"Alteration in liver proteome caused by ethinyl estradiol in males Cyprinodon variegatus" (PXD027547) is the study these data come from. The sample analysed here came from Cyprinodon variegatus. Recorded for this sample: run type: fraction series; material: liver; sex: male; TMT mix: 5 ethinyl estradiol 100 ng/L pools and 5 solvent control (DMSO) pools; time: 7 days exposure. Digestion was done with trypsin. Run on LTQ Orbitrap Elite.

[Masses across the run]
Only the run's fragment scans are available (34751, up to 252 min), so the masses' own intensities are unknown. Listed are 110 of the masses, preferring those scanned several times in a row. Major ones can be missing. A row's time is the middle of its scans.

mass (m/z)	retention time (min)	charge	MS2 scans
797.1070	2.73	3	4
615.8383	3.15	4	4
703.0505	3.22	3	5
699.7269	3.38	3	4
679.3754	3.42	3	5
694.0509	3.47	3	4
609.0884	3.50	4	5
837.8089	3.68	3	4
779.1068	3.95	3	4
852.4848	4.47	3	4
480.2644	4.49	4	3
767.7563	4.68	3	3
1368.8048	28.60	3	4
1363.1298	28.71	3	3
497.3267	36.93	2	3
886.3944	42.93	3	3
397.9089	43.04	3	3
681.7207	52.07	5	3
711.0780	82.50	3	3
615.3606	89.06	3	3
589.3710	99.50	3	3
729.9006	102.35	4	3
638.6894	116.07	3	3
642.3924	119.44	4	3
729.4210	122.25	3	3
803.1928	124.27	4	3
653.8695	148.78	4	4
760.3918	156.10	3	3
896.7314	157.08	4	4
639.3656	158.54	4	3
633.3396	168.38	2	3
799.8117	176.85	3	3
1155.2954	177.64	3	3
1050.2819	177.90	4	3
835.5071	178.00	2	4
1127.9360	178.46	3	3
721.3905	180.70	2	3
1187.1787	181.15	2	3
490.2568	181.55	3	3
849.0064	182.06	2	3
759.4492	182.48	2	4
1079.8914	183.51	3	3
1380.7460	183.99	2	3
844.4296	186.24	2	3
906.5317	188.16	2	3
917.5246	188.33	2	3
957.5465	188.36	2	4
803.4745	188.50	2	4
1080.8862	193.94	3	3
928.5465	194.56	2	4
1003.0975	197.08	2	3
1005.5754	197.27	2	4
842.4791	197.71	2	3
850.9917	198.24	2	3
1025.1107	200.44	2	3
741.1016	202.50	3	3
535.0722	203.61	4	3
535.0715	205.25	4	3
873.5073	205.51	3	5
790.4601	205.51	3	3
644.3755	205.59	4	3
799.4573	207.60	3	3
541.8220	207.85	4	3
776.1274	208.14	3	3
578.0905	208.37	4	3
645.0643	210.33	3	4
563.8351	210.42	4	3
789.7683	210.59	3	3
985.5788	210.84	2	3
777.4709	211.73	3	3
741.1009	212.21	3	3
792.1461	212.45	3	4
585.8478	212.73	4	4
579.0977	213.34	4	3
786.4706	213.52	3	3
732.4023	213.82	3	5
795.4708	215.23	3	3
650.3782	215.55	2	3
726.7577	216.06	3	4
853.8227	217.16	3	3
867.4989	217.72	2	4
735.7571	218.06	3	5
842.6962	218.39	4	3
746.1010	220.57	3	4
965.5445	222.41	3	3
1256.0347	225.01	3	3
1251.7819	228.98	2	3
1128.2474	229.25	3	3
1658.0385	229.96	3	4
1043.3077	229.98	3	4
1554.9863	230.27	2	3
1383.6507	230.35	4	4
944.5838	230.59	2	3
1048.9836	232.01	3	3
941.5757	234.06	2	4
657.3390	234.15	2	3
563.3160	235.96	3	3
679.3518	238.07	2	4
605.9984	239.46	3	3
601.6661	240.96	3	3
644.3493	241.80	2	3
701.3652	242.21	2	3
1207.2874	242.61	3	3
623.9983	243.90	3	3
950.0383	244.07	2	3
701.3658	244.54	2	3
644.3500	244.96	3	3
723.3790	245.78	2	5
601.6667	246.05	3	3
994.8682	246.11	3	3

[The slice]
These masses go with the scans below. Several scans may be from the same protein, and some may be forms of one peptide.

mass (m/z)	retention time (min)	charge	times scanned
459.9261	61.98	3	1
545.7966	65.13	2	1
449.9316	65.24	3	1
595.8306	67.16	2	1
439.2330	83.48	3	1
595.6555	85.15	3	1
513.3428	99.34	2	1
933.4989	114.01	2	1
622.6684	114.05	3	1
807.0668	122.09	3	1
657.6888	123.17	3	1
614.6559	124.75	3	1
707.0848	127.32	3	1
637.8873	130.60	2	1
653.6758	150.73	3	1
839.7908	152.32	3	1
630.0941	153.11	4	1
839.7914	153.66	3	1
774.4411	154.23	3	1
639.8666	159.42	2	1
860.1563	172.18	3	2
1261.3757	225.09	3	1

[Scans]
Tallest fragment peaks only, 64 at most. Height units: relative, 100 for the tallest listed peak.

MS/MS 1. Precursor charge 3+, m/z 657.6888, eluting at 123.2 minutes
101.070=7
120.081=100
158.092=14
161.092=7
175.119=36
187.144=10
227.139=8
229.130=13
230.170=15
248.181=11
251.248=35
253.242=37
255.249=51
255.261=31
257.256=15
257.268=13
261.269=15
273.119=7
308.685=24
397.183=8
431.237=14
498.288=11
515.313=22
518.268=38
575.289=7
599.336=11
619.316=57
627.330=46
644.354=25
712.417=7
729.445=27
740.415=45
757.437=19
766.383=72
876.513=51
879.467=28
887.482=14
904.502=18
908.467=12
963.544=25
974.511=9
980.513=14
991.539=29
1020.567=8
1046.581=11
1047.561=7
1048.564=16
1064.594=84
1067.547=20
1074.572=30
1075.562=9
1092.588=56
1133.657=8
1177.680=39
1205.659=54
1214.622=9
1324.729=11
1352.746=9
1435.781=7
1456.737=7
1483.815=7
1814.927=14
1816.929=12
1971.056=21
Proposed peptides:
1. (tmt)-ERELFSTLFTSGQAR | 99%
Assignments:
m/z 175.119: y1
m/z 431.237: y4
m/z 518.268: y5
m/z 619.316: y6
m/z 766.383: y7
m/z 879.467: y8
m/z 980.513: y9
m/z 1067.547: y10
m/z 1214.622: y11
m/z 1456.737: y13
m/z 515.313: b2
m/z 644.354: b3
m/z 757.437: b4
m/z 904.502: b5
m/z 991.539: b6
m/z 1092.588: b7
m/z 1205.659: b8
m/z 1352.746: b9
m/z 158.092: y1-NH3
m/z 229.130: y2-NH3
m/z 498.288: b2-NH3
m/z 627.330: b3-NH3
m/z 740.415: b4-NH3
m/z 887.482: b5-NH3
m/z 974.511: b6-NH3
m/z 1074.572: b7-H2O
m/z 1075.562: b7-NH3
m/z 1435.781: b10-H2O
m/z 729.445: a4
m/z 876.513: a5
m/z 963.544: a6
m/z 1064.594: a7
m/z 1177.680: a8
m/z 1971.056: prec
m/z 273.119: int(SGQ)
m/z 101.070: imm(Q)
m/z 120.081: imm(F)
m/z 230.170: whole tag

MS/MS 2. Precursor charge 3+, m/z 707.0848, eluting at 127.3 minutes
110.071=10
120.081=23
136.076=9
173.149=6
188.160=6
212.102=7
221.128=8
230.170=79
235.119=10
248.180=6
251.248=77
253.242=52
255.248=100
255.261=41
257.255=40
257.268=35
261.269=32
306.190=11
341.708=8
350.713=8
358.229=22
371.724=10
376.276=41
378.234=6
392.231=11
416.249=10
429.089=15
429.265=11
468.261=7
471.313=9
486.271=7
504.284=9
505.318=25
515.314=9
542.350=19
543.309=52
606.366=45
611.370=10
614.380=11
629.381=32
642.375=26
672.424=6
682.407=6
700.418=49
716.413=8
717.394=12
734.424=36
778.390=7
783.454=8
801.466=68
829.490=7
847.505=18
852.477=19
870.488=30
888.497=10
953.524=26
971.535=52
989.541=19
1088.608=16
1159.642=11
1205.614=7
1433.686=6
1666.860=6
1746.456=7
Proposed peptides:
1. (tmt)-QLASATSTVAILQTEK(tmt) | 99%
Assignments:
m/z 376.276: y1
m/z 505.318: y2
m/z 606.366: y3
m/z 734.424: y4
m/z 847.505: y5
m/z 358.229: b1
m/z 471.313: b2
m/z 542.350: b3
m/z 629.381: b4
m/z 700.418: b5
m/z 801.466: b6
m/z 888.497: b7
m/z 989.541: b8
m/z 1088.608: b9
m/z 1159.642: b10
m/z 716.413: y4-H2O
m/z 717.394: y4-NH3
m/z 829.490: y5-H2O
m/z 611.370: b4-H2O
m/z 682.407: b5-H2O
m/z 783.454: b6-H2O
m/z 870.488: b7-H2O
m/z 971.535: b8-H2O
m/z 672.424: a5
m/z 230.170: whole tag

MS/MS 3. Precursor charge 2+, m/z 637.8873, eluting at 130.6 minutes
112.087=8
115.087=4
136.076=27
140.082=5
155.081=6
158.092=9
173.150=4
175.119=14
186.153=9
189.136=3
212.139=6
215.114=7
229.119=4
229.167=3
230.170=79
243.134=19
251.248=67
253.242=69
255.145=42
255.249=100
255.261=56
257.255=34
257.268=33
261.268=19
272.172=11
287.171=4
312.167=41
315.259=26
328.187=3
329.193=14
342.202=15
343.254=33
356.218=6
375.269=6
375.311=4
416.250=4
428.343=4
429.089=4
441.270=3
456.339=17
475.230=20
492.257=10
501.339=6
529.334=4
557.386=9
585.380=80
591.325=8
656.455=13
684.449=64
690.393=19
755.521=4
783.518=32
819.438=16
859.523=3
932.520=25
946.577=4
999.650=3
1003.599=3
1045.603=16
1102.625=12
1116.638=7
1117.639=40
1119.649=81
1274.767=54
Proposed peptides:
1. (tmt)-LLEVVYGPR | 99%
Assignments:
m/z 175.119: y1
m/z 272.172: y2
m/z 329.193: y3
m/z 492.257: y4
m/z 591.325: y5
m/z 690.393: y6
m/z 819.438: y7
m/z 932.520: y8
m/z 343.254: b1
m/z 456.339: b2
m/z 585.380: b3
m/z 684.449: b4
m/z 783.518: b5
m/z 946.577: b6
m/z 1003.599: b7
m/z 158.092: y1-NH3
m/z 255.145: y2-NH3
m/z 312.167: y3-NH3
m/z 475.230: y4-NH3
m/z 315.259: a1
m/z 428.343: a2
m/z 557.386: a3
m/z 656.455: a4
m/z 755.521: a5
m/z 1274.767: prec
m/z 328.187: int(EVV)
m/z 342.202: int(LEV)
m/z 441.270: int(LEVV)
m/z 112.087: imm(R-NH3)
m/z 136.076: imm(Y)
m/z 230.170: whole tag

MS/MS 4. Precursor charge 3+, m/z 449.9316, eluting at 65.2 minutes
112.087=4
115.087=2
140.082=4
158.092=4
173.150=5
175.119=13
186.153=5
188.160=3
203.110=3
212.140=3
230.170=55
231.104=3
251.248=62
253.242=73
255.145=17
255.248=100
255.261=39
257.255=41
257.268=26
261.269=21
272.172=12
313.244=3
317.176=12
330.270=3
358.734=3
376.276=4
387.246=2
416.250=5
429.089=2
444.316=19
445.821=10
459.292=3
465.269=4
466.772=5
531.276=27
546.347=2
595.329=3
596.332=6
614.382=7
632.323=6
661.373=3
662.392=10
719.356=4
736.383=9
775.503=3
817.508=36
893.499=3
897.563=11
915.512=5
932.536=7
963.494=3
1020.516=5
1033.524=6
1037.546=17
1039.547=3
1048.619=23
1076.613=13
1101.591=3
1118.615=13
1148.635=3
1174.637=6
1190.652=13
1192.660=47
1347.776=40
Proposed peptides:
1. (tmt)-WDTSK(tmt)PR | 99%
Assignments:
m/z 175.119: y1
m/z 272.172: y2
m/z 358.734: y4(2+)
m/z 817.508: y5
m/z 932.536: y6
m/z 466.772: y6(2+)
m/z 416.250: b1
m/z 531.276: b2
m/z 632.323: b3
m/z 719.356: b4
m/z 1076.613: b5
m/z 158.092: y1-NH3
m/z 255.145: y2-NH3
m/z 915.512: y6-NH3
m/z 1048.619: a5
m/z 1347.776: prec
m/z 112.087: imm(R-NH3)
m/z 230.170: whole tag

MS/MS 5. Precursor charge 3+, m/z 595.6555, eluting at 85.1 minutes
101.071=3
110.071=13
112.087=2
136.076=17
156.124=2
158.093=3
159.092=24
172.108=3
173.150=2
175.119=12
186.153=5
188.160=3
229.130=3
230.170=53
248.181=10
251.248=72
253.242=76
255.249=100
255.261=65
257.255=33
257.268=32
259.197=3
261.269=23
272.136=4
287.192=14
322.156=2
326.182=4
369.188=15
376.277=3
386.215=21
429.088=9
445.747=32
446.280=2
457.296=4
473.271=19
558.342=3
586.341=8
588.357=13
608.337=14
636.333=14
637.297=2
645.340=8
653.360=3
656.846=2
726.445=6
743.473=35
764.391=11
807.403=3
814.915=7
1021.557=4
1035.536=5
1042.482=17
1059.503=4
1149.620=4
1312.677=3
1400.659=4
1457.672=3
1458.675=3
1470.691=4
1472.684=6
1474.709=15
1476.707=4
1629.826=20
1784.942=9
Proposed peptides:
1. (tmt)-GWYQYDK(tmt)PGGR | 99%
Assignments:
m/z 175.119: y1
m/z 386.215: y4
m/z 743.473: y5
m/z 1021.557: y7
m/z 1149.620: y8
m/z 1312.677: y9
m/z 656.846: y9(2+)
m/z 287.192: b1
m/z 473.271: b2
m/z 636.333: b3
m/z 764.391: b4
m/z 1042.482: b6
m/z 158.093: y1-NH3
m/z 272.136: y3-NH3
m/z 369.188: y4-NH3
m/z 726.445: y5-NH3
m/z 259.197: a1
m/z 608.337: a3
m/z 1784.942: prec
m/z 101.071: imm(Q)
m/z 112.087: imm(R-NH3)
m/z 136.076: imm(Y)
m/z 159.092: imm(W)
m/z 230.170: whole tag

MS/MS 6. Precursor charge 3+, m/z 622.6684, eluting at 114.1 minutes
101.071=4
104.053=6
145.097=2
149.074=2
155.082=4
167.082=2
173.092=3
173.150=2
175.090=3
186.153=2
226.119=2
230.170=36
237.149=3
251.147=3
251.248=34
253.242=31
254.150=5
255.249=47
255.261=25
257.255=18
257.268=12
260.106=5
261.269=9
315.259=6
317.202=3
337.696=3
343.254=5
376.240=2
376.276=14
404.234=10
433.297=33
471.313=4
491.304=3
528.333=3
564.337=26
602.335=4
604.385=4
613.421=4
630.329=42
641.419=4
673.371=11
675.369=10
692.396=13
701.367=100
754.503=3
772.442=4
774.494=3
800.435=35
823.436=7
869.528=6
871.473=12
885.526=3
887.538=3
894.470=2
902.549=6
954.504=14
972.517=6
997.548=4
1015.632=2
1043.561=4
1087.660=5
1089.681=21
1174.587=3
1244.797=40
Proposed peptides:
1. (tmt)-SSPEAVATAMQMGK(tmt) | 99%
Assignments:
m/z 376.276: y1
m/z 433.297: y2
m/z 564.337: y3
m/z 692.396: y4
m/z 823.436: y5
m/z 894.470: y6
m/z 317.202: b1
m/z 404.234: b2
m/z 630.329: b4
m/z 701.367: b5
m/z 800.435: b6
m/z 871.473: b7
m/z 972.517: b8
m/z 1043.561: b9
m/z 1174.587: b10
m/z 675.369: y4-NH3
m/z 954.504: b8-H2O
m/z 376.240: a2
m/z 602.335: a4
m/z 673.371: a5
m/z 772.442: a6
m/z 145.097: int(AT-CO)
m/z 155.082: int(AT-H2O)
m/z 173.092: int(AT)
m/z 260.106: int(MQ)
m/z 101.071: imm(Q)
m/z 104.053: imm(M)
m/z 230.170: whole tag

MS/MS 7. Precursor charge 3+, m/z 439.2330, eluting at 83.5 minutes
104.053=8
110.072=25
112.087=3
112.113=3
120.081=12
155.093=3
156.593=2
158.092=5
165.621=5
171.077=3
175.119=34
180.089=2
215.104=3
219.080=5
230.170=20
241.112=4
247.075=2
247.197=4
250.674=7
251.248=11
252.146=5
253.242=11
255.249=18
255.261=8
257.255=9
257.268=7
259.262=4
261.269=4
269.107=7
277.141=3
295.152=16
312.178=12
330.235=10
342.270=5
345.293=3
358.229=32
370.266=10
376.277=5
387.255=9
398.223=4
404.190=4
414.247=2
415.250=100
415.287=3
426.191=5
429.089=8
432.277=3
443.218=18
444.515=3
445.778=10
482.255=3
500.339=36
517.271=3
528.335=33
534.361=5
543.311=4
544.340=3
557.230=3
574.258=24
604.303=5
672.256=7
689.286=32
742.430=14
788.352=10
Proposed peptides:
1. (tmt)-QGIVDMMHR | 99%
Assignments:
m/z 175.119: y1
m/z 312.178: y2
m/z 156.593: y2(2+)
m/z 443.218: y3
m/z 574.258: y4
m/z 689.286: y5
m/z 788.352: y6
m/z 358.229: b1
m/z 415.250: b2
m/z 528.335: b3
m/z 742.430: b5
m/z 158.092: y1-NH3
m/z 295.152: y2-NH3
m/z 426.191: y3-NH3
m/z 557.230: y4-NH3
m/z 672.256: y5-NH3
m/z 398.223: b2-NH3
m/z 330.235: a1
m/z 387.255: a2
m/z 500.339: a3
m/z 215.104: int(VD)
m/z 219.080: int(DM-CO)
m/z 241.112: int(MH-CO)
m/z 247.075: int(DM)
m/z 269.107: int(MH)
m/z 104.053: imm(M)
m/z 110.072: imm(H)
m/z 112.087: imm(R-NH3)
m/z 230.170: whole tag

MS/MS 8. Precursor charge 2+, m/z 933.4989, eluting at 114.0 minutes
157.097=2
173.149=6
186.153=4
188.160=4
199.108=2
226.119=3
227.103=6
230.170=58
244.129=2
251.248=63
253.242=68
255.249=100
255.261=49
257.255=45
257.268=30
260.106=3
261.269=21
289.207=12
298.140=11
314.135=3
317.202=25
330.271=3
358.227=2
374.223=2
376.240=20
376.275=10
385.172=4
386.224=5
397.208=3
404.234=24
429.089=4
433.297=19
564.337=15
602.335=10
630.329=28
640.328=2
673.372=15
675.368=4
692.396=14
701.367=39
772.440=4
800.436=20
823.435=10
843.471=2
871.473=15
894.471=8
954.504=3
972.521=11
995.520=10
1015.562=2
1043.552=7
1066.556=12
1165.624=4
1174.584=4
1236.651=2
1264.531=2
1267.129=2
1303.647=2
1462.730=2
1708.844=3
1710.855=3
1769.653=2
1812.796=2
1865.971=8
Same neutral mass as scan 6, in a different charge state and at about the same time. Recurring here: scan 6's b8, b9, y1, y2, y3, y4, y5 and y6.
Proposed peptides:
1. (tmt)-SSPEAVATAMQMGK(tmt) | 99%
Assignments:
m/z 376.275: y1
m/z 433.297: y2
m/z 564.337: y3
m/z 692.396: y4
m/z 823.435: y5
m/z 894.471: y6
m/z 995.520: y7
m/z 1066.556: y8
m/z 1165.624: y9
m/z 1236.651: y10
m/z 317.202: b1
m/z 404.234: b2
m/z 630.329: b4
m/z 701.367: b5
m/z 800.436: b6
m/z 871.473: b7
m/z 972.521: b8
m/z 1043.552: b9
m/z 675.368: y4-NH3
m/z 386.224: b2-H2O
m/z 954.504: b8-H2O
m/z 289.207: a1
m/z 376.240: a2
m/z 602.335: a4
m/z 673.372: a5
m/z 772.440: a6
m/z 843.471: a7
m/z 1015.562: a9
m/z 226.119: int(ATA-H2O)
m/z 244.129: int(ATA)
m/z 298.140: int(PEA)
m/z 314.135: int(SPE)
m/z 385.172: int(SPEA)
m/z 397.208: int(PEAV)
m/z 230.170: whole tag

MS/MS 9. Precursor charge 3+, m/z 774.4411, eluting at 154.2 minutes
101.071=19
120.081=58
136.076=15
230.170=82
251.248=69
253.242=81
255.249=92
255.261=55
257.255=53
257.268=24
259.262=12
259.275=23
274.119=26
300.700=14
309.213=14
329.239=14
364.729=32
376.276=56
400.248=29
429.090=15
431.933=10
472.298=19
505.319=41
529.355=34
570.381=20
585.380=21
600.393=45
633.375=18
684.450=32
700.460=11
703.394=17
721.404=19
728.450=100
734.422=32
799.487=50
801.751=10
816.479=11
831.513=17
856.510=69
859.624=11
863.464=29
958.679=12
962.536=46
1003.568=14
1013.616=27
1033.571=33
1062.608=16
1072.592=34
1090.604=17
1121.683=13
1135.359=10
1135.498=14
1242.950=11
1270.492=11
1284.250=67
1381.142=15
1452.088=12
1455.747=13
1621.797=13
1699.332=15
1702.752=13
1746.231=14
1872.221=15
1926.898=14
Proposed peptides:
1. (tmt)-VSLAQAGFSVVAVETQEK(tmt) | 99%
Assignments:
m/z 376.276: y1
m/z 505.319: y2
m/z 633.375: y3
m/z 734.422: y4
m/z 863.464: y5
m/z 962.536: y6
m/z 1033.571: y7
m/z 329.239: b1
m/z 529.355: b3
m/z 600.393: b4
m/z 728.450: b5
m/z 799.487: b6
m/z 856.510: b7
m/z 1003.568: b8
m/z 1090.604: b9
m/z 1072.592: b9-H2O
m/z 700.460: a5
m/z 1062.608: a9
m/z 101.071: imm(Q)
m/z 120.081: imm(F)
m/z 230.170: whole tag

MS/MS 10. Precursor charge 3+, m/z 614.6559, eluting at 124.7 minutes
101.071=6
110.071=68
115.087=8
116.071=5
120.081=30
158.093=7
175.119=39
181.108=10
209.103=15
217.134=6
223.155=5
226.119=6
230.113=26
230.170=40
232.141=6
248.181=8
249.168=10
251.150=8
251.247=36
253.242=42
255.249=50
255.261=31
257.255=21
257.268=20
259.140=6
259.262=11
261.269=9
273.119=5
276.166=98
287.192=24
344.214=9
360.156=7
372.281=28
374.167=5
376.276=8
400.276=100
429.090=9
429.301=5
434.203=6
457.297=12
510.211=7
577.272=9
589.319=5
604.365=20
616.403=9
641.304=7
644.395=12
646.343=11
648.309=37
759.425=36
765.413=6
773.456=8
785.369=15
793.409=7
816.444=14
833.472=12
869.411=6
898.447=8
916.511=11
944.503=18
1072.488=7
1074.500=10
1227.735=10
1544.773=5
Proposed peptides:
1. (tmt)-GLPFDGQLHAWDTR | 99%
Assignments:
m/z 175.119: y1
m/z 276.166: y2
m/z 577.272: y4
m/z 648.309: y5
m/z 785.369: y6
m/z 898.447: y7
m/z 287.192: b1
m/z 400.276: b2
m/z 644.395: b4
m/z 759.425: b5
m/z 816.444: b6
m/z 944.503: b7
m/z 158.093: y1-NH3
m/z 259.140: y2-NH3
m/z 374.167: y3-NH3
m/z 589.319: b9-NH3(2+)
m/z 372.281: a2
m/z 616.403: a4
m/z 916.511: a7
m/z 181.108: int(HA-CO)
m/z 209.103: int(HA)
m/z 223.155: int(LH-CO)
m/z 251.150: int(LH)
m/z 360.156: int(PFD)
m/z 510.211: int(HAWD)
m/z 101.071: imm(Q)
m/z 110.071: imm(H)
m/z 120.081: imm(F)
m/z 230.170: whole tag
Looks chimeric with: (tmt)-MVEGFFDR/2 at m/z 615.31, with y5 641.304, b4 646.343, b5 793.409, y7 869.411

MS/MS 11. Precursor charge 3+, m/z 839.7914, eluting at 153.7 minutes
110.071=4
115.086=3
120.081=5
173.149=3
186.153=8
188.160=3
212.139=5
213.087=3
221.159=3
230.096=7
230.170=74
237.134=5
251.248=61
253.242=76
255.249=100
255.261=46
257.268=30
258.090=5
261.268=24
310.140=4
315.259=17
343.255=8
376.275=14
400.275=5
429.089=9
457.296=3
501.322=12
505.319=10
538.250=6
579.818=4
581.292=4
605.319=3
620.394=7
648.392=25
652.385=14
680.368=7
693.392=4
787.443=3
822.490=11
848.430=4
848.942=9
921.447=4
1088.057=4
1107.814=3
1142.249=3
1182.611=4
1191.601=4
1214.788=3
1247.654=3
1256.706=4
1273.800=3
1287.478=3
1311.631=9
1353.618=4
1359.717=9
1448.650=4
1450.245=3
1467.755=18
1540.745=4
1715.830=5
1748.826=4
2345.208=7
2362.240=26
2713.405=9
Proposed peptides:
1. (tmt)-IGTFPC(cam)PRPPDLDAVFEK(tmt) | 99%
Assignments:
m/z 376.275: y1
m/z 505.319: y2
m/z 652.385: y3
m/z 822.490: y5
m/z 1359.717: y10
m/z 680.368: y10(2+)
m/z 1088.057: y17(2+)
m/z 343.255: b1
m/z 400.275: b2
m/z 501.322: b3
m/z 648.392: b4
m/z 579.818: b8(2+)
m/z 1467.755: b11
m/z 848.430: b13(2+)
m/z 315.259: a1
m/z 620.394: a4
m/z 310.140: int(PPD)
m/z 538.250: int(PPDLD)
m/z 120.081: imm(F)
m/z 230.170: whole tag

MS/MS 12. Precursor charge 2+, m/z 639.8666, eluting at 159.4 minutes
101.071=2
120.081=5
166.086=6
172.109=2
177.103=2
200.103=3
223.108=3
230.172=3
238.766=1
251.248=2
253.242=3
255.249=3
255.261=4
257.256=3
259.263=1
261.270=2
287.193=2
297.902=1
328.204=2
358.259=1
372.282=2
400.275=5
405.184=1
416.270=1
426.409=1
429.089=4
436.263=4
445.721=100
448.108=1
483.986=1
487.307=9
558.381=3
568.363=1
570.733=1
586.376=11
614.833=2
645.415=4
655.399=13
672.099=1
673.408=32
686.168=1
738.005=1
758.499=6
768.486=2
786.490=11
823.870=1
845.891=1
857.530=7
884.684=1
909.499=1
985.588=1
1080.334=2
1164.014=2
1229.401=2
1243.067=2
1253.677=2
Proposed peptides:
1. (tmt)-GISVSLAQAGF | 99%
Assignments:
m/z 166.086: y1
m/z 223.108: y2
m/z 287.193: b1
m/z 400.275: b2
m/z 487.307: b3
m/z 586.376: b4
m/z 673.408: b5
m/z 786.490: b6
m/z 857.530: b7
m/z 985.588: b8
m/z 568.363: b4-H2O
m/z 655.399: b5-H2O
m/z 768.486: b6-H2O
m/z 372.282: a2
m/z 558.381: a4
m/z 645.415: a5
m/z 758.499: a6
m/z 101.071: imm(Q)
m/z 120.081: imm(F)
m/z 230.172: whole tag

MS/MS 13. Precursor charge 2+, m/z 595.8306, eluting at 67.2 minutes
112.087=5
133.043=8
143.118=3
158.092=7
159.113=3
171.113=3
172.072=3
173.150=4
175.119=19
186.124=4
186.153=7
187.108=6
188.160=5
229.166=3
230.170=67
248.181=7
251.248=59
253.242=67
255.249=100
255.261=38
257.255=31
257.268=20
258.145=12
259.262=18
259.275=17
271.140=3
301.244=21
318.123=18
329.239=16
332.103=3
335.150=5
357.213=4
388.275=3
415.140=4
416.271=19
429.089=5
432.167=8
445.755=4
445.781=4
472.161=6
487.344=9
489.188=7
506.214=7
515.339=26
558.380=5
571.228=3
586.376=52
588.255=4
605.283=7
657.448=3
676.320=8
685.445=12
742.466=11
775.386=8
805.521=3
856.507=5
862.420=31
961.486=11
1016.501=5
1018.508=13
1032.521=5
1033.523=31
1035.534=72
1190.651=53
Proposed peptides:
1. (tmt)-VSVAVGNC(cam)R | 99%
Assignments:
m/z 175.119: y1
m/z 335.150: y2
m/z 506.214: y4
m/z 605.283: y5
m/z 676.320: y6
m/z 775.386: y7
m/z 862.420: y8
m/z 329.239: b1
m/z 416.271: b2
m/z 515.339: b3
m/z 586.376: b4
m/z 685.445: b5
m/z 742.466: b6
m/z 856.507: b7
m/z 158.092: y1-NH3
m/z 318.123: y2-NH3
m/z 432.167: y3-NH3
m/z 489.188: y4-NH3
m/z 588.255: y5-NH3
m/z 301.244: a1
m/z 388.275: a2
m/z 487.344: a3
m/z 558.380: a4
m/z 657.448: a5
m/z 1190.651: prec
m/z 258.145: int(SVA)
m/z 271.140: int(VGN)
m/z 332.103: int(GNC(cam))
m/z 357.213: int(SVAV)
m/z 112.087: imm(R-NH3)
m/z 133.043: imm(C(cam))
m/z 230.170: whole tag

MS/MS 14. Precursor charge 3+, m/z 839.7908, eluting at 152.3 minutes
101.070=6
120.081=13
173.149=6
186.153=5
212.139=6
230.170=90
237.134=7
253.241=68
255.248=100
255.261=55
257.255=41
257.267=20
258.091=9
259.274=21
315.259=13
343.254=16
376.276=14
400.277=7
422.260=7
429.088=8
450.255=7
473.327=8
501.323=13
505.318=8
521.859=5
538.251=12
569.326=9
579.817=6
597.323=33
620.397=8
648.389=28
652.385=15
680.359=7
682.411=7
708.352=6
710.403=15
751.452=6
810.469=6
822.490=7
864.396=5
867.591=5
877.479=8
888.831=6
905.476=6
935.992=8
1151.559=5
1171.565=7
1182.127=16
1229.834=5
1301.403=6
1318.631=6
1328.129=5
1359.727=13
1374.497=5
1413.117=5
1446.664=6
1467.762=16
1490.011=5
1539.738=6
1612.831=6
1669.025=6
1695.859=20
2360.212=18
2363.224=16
Same precursor as scan 11. Shared peaks include scan 11's b4, b8(2+), b11, y1, y2, y3, y5 and y10.
Proposed peptides:
1. (tmt)-IGTFPC(cam)PRPPDLDAVFEK(tmt) | 99%
Assignments:
m/z 376.276: y1
m/z 505.318: y2
m/z 652.385: y3
m/z 751.452: y4
m/z 822.490: y5
m/z 1359.727: y10
m/z 343.254: b1
m/z 400.277: b2
m/z 501.323: b3
m/z 648.389: b4
m/z 905.476: b6
m/z 579.817: b8(2+)
m/z 1467.762: b11
m/z 1695.859: b13
m/z 315.259: a1
m/z 473.327: a3
m/z 620.397: a4
m/z 877.479: a6
m/z 538.251: int(PPDLD)
m/z 120.081: imm(F)
m/z 230.170: whole tag

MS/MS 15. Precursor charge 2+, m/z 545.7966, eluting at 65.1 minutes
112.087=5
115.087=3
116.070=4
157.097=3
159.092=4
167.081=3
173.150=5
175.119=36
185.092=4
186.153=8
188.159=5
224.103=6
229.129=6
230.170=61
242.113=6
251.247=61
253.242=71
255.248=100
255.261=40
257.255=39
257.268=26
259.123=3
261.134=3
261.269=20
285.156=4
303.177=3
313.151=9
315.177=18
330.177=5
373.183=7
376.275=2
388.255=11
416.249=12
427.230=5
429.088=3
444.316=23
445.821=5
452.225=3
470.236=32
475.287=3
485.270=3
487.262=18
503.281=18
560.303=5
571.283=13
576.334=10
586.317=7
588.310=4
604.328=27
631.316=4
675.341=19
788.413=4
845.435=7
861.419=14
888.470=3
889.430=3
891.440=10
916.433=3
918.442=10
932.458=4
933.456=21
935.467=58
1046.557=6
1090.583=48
Proposed peptides:
1. (tmt)-WSTPSGAR | 99%
Assignments:
m/z 175.119: y1
m/z 303.177: y3
m/z 487.262: y5
m/z 588.310: y6
m/z 675.341: y7
m/z 416.249: b1
m/z 503.281: b2
m/z 604.328: b3
m/z 788.413: b5
m/z 845.435: b6
m/z 229.129: y2-NH3
m/z 373.183: y4-NH3
m/z 470.236: y5-NH3
m/z 571.283: y6-NH3
m/z 485.270: b2-H2O
m/z 586.317: b3-H2O
m/z 388.255: a1
m/z 475.287: a2
m/z 576.334: a3
m/z 1090.583: prec
m/z 224.103: int(PSG-H2O)
m/z 242.113: int(PSG)
m/z 313.151: int(PSGA)
m/z 112.087: imm(R-NH3)
m/z 159.092: imm(W)
m/z 230.170: whole tag

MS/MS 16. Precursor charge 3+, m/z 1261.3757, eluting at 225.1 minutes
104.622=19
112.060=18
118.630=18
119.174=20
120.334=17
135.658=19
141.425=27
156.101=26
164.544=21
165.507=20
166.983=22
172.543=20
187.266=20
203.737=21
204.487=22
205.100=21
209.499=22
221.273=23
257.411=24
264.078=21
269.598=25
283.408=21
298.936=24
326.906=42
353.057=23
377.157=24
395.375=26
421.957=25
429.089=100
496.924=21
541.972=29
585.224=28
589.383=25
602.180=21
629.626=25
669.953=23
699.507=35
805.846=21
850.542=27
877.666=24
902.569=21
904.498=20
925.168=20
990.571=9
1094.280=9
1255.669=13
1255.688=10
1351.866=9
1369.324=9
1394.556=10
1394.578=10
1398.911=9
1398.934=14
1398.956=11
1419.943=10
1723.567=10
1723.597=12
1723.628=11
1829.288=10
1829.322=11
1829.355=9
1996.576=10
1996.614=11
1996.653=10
Proposed peptides: unidentified

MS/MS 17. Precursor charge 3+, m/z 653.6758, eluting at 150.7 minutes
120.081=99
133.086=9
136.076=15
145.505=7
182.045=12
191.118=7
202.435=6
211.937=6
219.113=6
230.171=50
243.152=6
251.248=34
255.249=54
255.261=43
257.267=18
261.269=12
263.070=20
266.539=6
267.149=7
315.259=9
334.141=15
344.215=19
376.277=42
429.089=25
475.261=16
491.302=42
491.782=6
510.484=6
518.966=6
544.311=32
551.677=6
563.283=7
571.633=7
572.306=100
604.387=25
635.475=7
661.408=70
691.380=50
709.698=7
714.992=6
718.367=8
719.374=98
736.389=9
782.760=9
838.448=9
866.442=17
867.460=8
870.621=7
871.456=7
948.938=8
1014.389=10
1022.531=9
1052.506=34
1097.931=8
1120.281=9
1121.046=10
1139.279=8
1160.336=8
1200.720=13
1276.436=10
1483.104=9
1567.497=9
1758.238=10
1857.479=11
Proposed peptides:
1. (tmt)-GGPMFFADM(ox)VGLDK(tmt) | 99%
Assignments:
m/z 376.277: y1
m/z 491.302: y2
m/z 604.387: y3
m/z 661.408: y4
m/z 1022.531: y7
m/z 344.215: b2
m/z 572.306: b4
m/z 719.374: b5
m/z 866.442: b6
m/z 1052.506: b8
m/z 544.311: a4
m/z 691.380: a5
m/z 838.448: a6
m/z 191.118: int(FA-CO)
m/z 219.113: int(FA)
m/z 263.070: int(DM(ox))
m/z 334.141: int(FAD)
m/z 120.081: imm(F)
m/z 230.171: whole tag

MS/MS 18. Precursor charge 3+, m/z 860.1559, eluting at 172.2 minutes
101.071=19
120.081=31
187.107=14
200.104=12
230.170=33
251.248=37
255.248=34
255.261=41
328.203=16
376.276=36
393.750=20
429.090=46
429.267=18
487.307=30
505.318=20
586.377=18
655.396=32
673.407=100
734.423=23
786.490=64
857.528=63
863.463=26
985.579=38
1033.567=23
Relative to scan 9, the neutral mass is about 257.14 Da heavier. Shared peaks include that scan's y1, y2, y4, y5 and y7. Moved by the same mass: that scan's b1 to 586.377 (b4 here), b3 to 786.490 (b6 here), b4 to 857.528 (b7 here), b5 to 985.579 (b8 here).
Proposed peptides:
1. (tmt)-GISVSLAQAGFSVVAVETQEK(tmt) | 99%
Assignments:
m/z 376.276: y1
m/z 505.318: y2
m/z 734.423: y4
m/z 863.463: y5
m/z 1033.567: y7
m/z 487.307: b3
m/z 586.377: b4
m/z 673.407: b5
m/z 786.490: b6
m/z 857.528: b7
m/z 985.579: b8
m/z 655.396: b5-H2O
m/z 187.107: int(SV)
m/z 200.104: int(AQ)
m/z 101.071: imm(Q)
m/z 120.081: imm(F)
m/z 230.170: whole tag

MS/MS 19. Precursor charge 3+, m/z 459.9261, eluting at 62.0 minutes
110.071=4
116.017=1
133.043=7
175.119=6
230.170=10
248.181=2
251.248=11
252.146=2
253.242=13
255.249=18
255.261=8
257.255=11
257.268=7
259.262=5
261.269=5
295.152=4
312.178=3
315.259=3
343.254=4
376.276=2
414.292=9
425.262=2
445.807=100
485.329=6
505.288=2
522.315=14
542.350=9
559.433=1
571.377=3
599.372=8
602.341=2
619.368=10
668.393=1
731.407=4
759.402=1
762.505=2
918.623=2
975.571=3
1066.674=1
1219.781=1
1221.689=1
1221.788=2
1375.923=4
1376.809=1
Proposed peptides:
1. (tmt)-LAAGGC(cam)PPIHR | 99%
Assignments:
m/z 175.119: y1
m/z 312.178: y2
m/z 425.262: y3
m/z 522.315: y4
m/z 619.368: y5
m/z 343.254: b1
m/z 414.292: b2
m/z 485.329: b3
m/z 542.350: b4
m/z 599.372: b5
m/z 759.402: b6
m/z 295.152: y2-NH3
m/z 505.288: y4-NH3
m/z 315.259: a1
m/z 571.377: a5
m/z 731.407: a6
m/z 110.071: imm(H)
m/z 133.043: imm(C(cam))
m/z 230.170: whole tag

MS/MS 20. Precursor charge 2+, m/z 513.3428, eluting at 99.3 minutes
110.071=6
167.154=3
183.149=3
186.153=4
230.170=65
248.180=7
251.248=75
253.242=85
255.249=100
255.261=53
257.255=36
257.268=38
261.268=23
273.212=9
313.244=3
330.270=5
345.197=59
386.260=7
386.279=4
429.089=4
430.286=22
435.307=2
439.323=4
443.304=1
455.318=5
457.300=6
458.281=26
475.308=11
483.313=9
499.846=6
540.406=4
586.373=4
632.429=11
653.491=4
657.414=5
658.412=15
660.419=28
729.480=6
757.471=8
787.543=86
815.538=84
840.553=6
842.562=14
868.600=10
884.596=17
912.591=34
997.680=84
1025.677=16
Proposed peptides: unknown

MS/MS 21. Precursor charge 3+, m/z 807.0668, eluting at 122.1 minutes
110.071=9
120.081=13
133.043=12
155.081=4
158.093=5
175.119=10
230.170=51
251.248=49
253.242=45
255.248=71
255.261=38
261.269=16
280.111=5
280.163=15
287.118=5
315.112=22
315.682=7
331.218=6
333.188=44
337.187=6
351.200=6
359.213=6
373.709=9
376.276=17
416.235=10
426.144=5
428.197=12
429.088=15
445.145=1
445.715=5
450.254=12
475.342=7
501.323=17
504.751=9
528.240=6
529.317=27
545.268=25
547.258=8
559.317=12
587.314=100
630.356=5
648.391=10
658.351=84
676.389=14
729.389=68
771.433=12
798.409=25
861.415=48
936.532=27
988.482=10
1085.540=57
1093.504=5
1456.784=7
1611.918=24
Proposed peptides:
1. (tmt)-YGHAAC(cam)FGLQPGC(cam)LLPDGTR | 99%
Assignments:
m/z 175.119: y1
m/z 333.188: y3
m/z 545.268: y5
m/z 771.433: y7
m/z 988.482: y9
m/z 1085.540: y10
m/z 450.254: b2
m/z 587.314: b3
m/z 658.351: b4
m/z 729.389: b5
m/z 1093.504: b8
m/z 547.258: b8(2+)
m/z 158.093: y1-NH3
m/z 528.240: y5-NH3
m/z 559.317: a3
m/z 630.356: a4
m/z 155.081: int(PG)
m/z 315.112: int(PGC(cam))
m/z 428.197: int(PGC(cam)L)
m/z 110.071: imm(H)
m/z 120.081: imm(F)
m/z 133.043: imm(C(cam))
m/z 230.170: whole tag

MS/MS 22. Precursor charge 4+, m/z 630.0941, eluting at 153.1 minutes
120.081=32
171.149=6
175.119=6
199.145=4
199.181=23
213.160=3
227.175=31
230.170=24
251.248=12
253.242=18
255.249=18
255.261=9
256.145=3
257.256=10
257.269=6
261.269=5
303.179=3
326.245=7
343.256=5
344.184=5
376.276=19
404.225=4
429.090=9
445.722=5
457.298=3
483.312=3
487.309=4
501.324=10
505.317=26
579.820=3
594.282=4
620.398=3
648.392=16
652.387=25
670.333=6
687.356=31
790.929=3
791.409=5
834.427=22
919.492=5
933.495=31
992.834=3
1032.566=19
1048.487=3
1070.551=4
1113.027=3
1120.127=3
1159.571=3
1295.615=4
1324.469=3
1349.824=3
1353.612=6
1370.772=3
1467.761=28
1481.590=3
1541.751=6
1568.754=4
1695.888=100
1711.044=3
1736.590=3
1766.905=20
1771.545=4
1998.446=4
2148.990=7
The same neutral mass as scan 14, at another charge. The peaks in common include that scan's b3, b4, b8(2+), b11, b13, y1, y2 and y3.
Proposed peptides:
1. (tmt)-IGTFPC(cam)PRPPDLDAVFEK(tmt) | 99%
Assignments:
m/z 376.276: y1
m/z 505.317: y2
m/z 652.387: y3
m/z 343.256: b1
m/z 501.324: b3
m/z 648.392: b4
m/z 579.820: b8(2+)
m/z 1467.761: b11
m/z 790.929: b12(2+)
m/z 1695.888: b13
m/z 1766.905: b14
m/z 933.495: b15(2+)
m/z 487.309: y2-H2O
m/z 483.312: b3-H2O
m/z 620.398: a4
m/z 120.081: imm(F)
m/z 230.170: whole tag

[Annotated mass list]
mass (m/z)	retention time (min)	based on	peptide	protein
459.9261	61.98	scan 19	(tmt)-LAAGGC(cam)PPIHR	Peroxisomal bifunctional enzyme (A0A3Q2CEX9)
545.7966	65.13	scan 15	(tmt)-WSTPSGAR	Peroxisomal bifunctional enzyme (A0A3Q2CEX9)
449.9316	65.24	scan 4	(tmt)-WDTSK(tmt)PR	Peroxisomal bifunctional enzyme (A0A3Q2CEX9)
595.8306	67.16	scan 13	(tmt)-VSVAVGNC(cam)R	Peroxisomal bifunctional enzyme (A0A3Q2CEX9)
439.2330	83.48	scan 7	(tmt)-QGIVDMMHR	Peroxisomal bifunctional enzyme (A0A3Q2CEX9)
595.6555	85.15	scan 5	(tmt)-GWYQYDK(tmt)PGGR	Peroxisomal bifunctional enzyme (A0A3Q2CEX9)
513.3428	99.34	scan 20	unlabelled	-
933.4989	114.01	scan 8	(tmt)-SSPEAVATAMQMGK(tmt)	Peroxisomal bifunctional enzyme (A0A3Q2CEX9)
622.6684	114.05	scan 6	(tmt)-SSPEAVATAMQMGK(tmt)	Peroxisomal bifunctional enzyme (A0A3Q2CEX9)
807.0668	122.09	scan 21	(tmt)-YGHAAC(cam)FGLQPGC(cam)LLPDGTR	Thimet oligopeptidase (A0A3Q2CY70)
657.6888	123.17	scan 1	(tmt)-ERELFSTLFTSGQAR	Peroxisomal bifunctional enzyme (A0A3Q2CEX9)
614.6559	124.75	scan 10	(tmt)-GLPFDGQLHAWDTR	Thimet oligopeptidase (A0A3Q2CY70)
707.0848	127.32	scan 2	(tmt)-QLASATSTVAILQTEK(tmt)	General vesicular transport factor p115 (A0A3Q2E342)
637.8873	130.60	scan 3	(tmt)-LLEVVYGPR	Peroxisomal bifunctional enzyme (A0A3Q2CEX9)
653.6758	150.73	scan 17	(tmt)-GGPMFFADM(ox)VGLDK(tmt)	Peroxisomal bifunctional enzyme (A0A3Q2CEX9)
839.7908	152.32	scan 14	(tmt)-IGTFPC(cam)PRPPDLDAVFEK(tmt)	Peroxisomal bifunctional enzyme (A0A3Q2CEX9)
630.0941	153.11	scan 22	(tmt)-IGTFPC(cam)PRPPDLDAVFEK(tmt)	Peroxisomal bifunctional enzyme (A0A3Q2CEX9)
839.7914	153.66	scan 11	(tmt)-IGTFPC(cam)PRPPDLDAVFEK(tmt)	Peroxisomal bifunctional enzyme (A0A3Q2CEX9)
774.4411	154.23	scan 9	(tmt)-VSLAQAGFSVVAVETQEK(tmt)	Peroxisomal bifunctional enzyme (A0A3Q2CEX9)
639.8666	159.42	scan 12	(tmt)-GISVSLAQAGF	Peroxisomal bifunctional enzyme (A0A3Q2CEX9)
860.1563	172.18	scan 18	(tmt)-GISVSLAQAGFSVVAVETQEK(tmt)	Peroxisomal bifunctional enzyme (A0A3Q2CEX9)
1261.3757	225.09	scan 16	unlabelled	-

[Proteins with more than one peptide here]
- Scans 1, 3, 4, 5, 6, 7, 8, 9, 11, 12, 13, 14, 15, 17, 18, 19 and 22: 14 peptides of Peroxisomal bifunctional enzyme (A0A3Q2CEX9). These scans cover residues 45-53, 212-229, 266-280, 295-309, 325-345, 453-475, 480-488, 588-598, 671-684 and 711-721 of its 733 residues.
- Scans 10 and 21: 2 peptides of Thimet oligopeptidase (A0A3Q2CY70). These scans cover residues 321-334 and 418-437 of its 685 residues.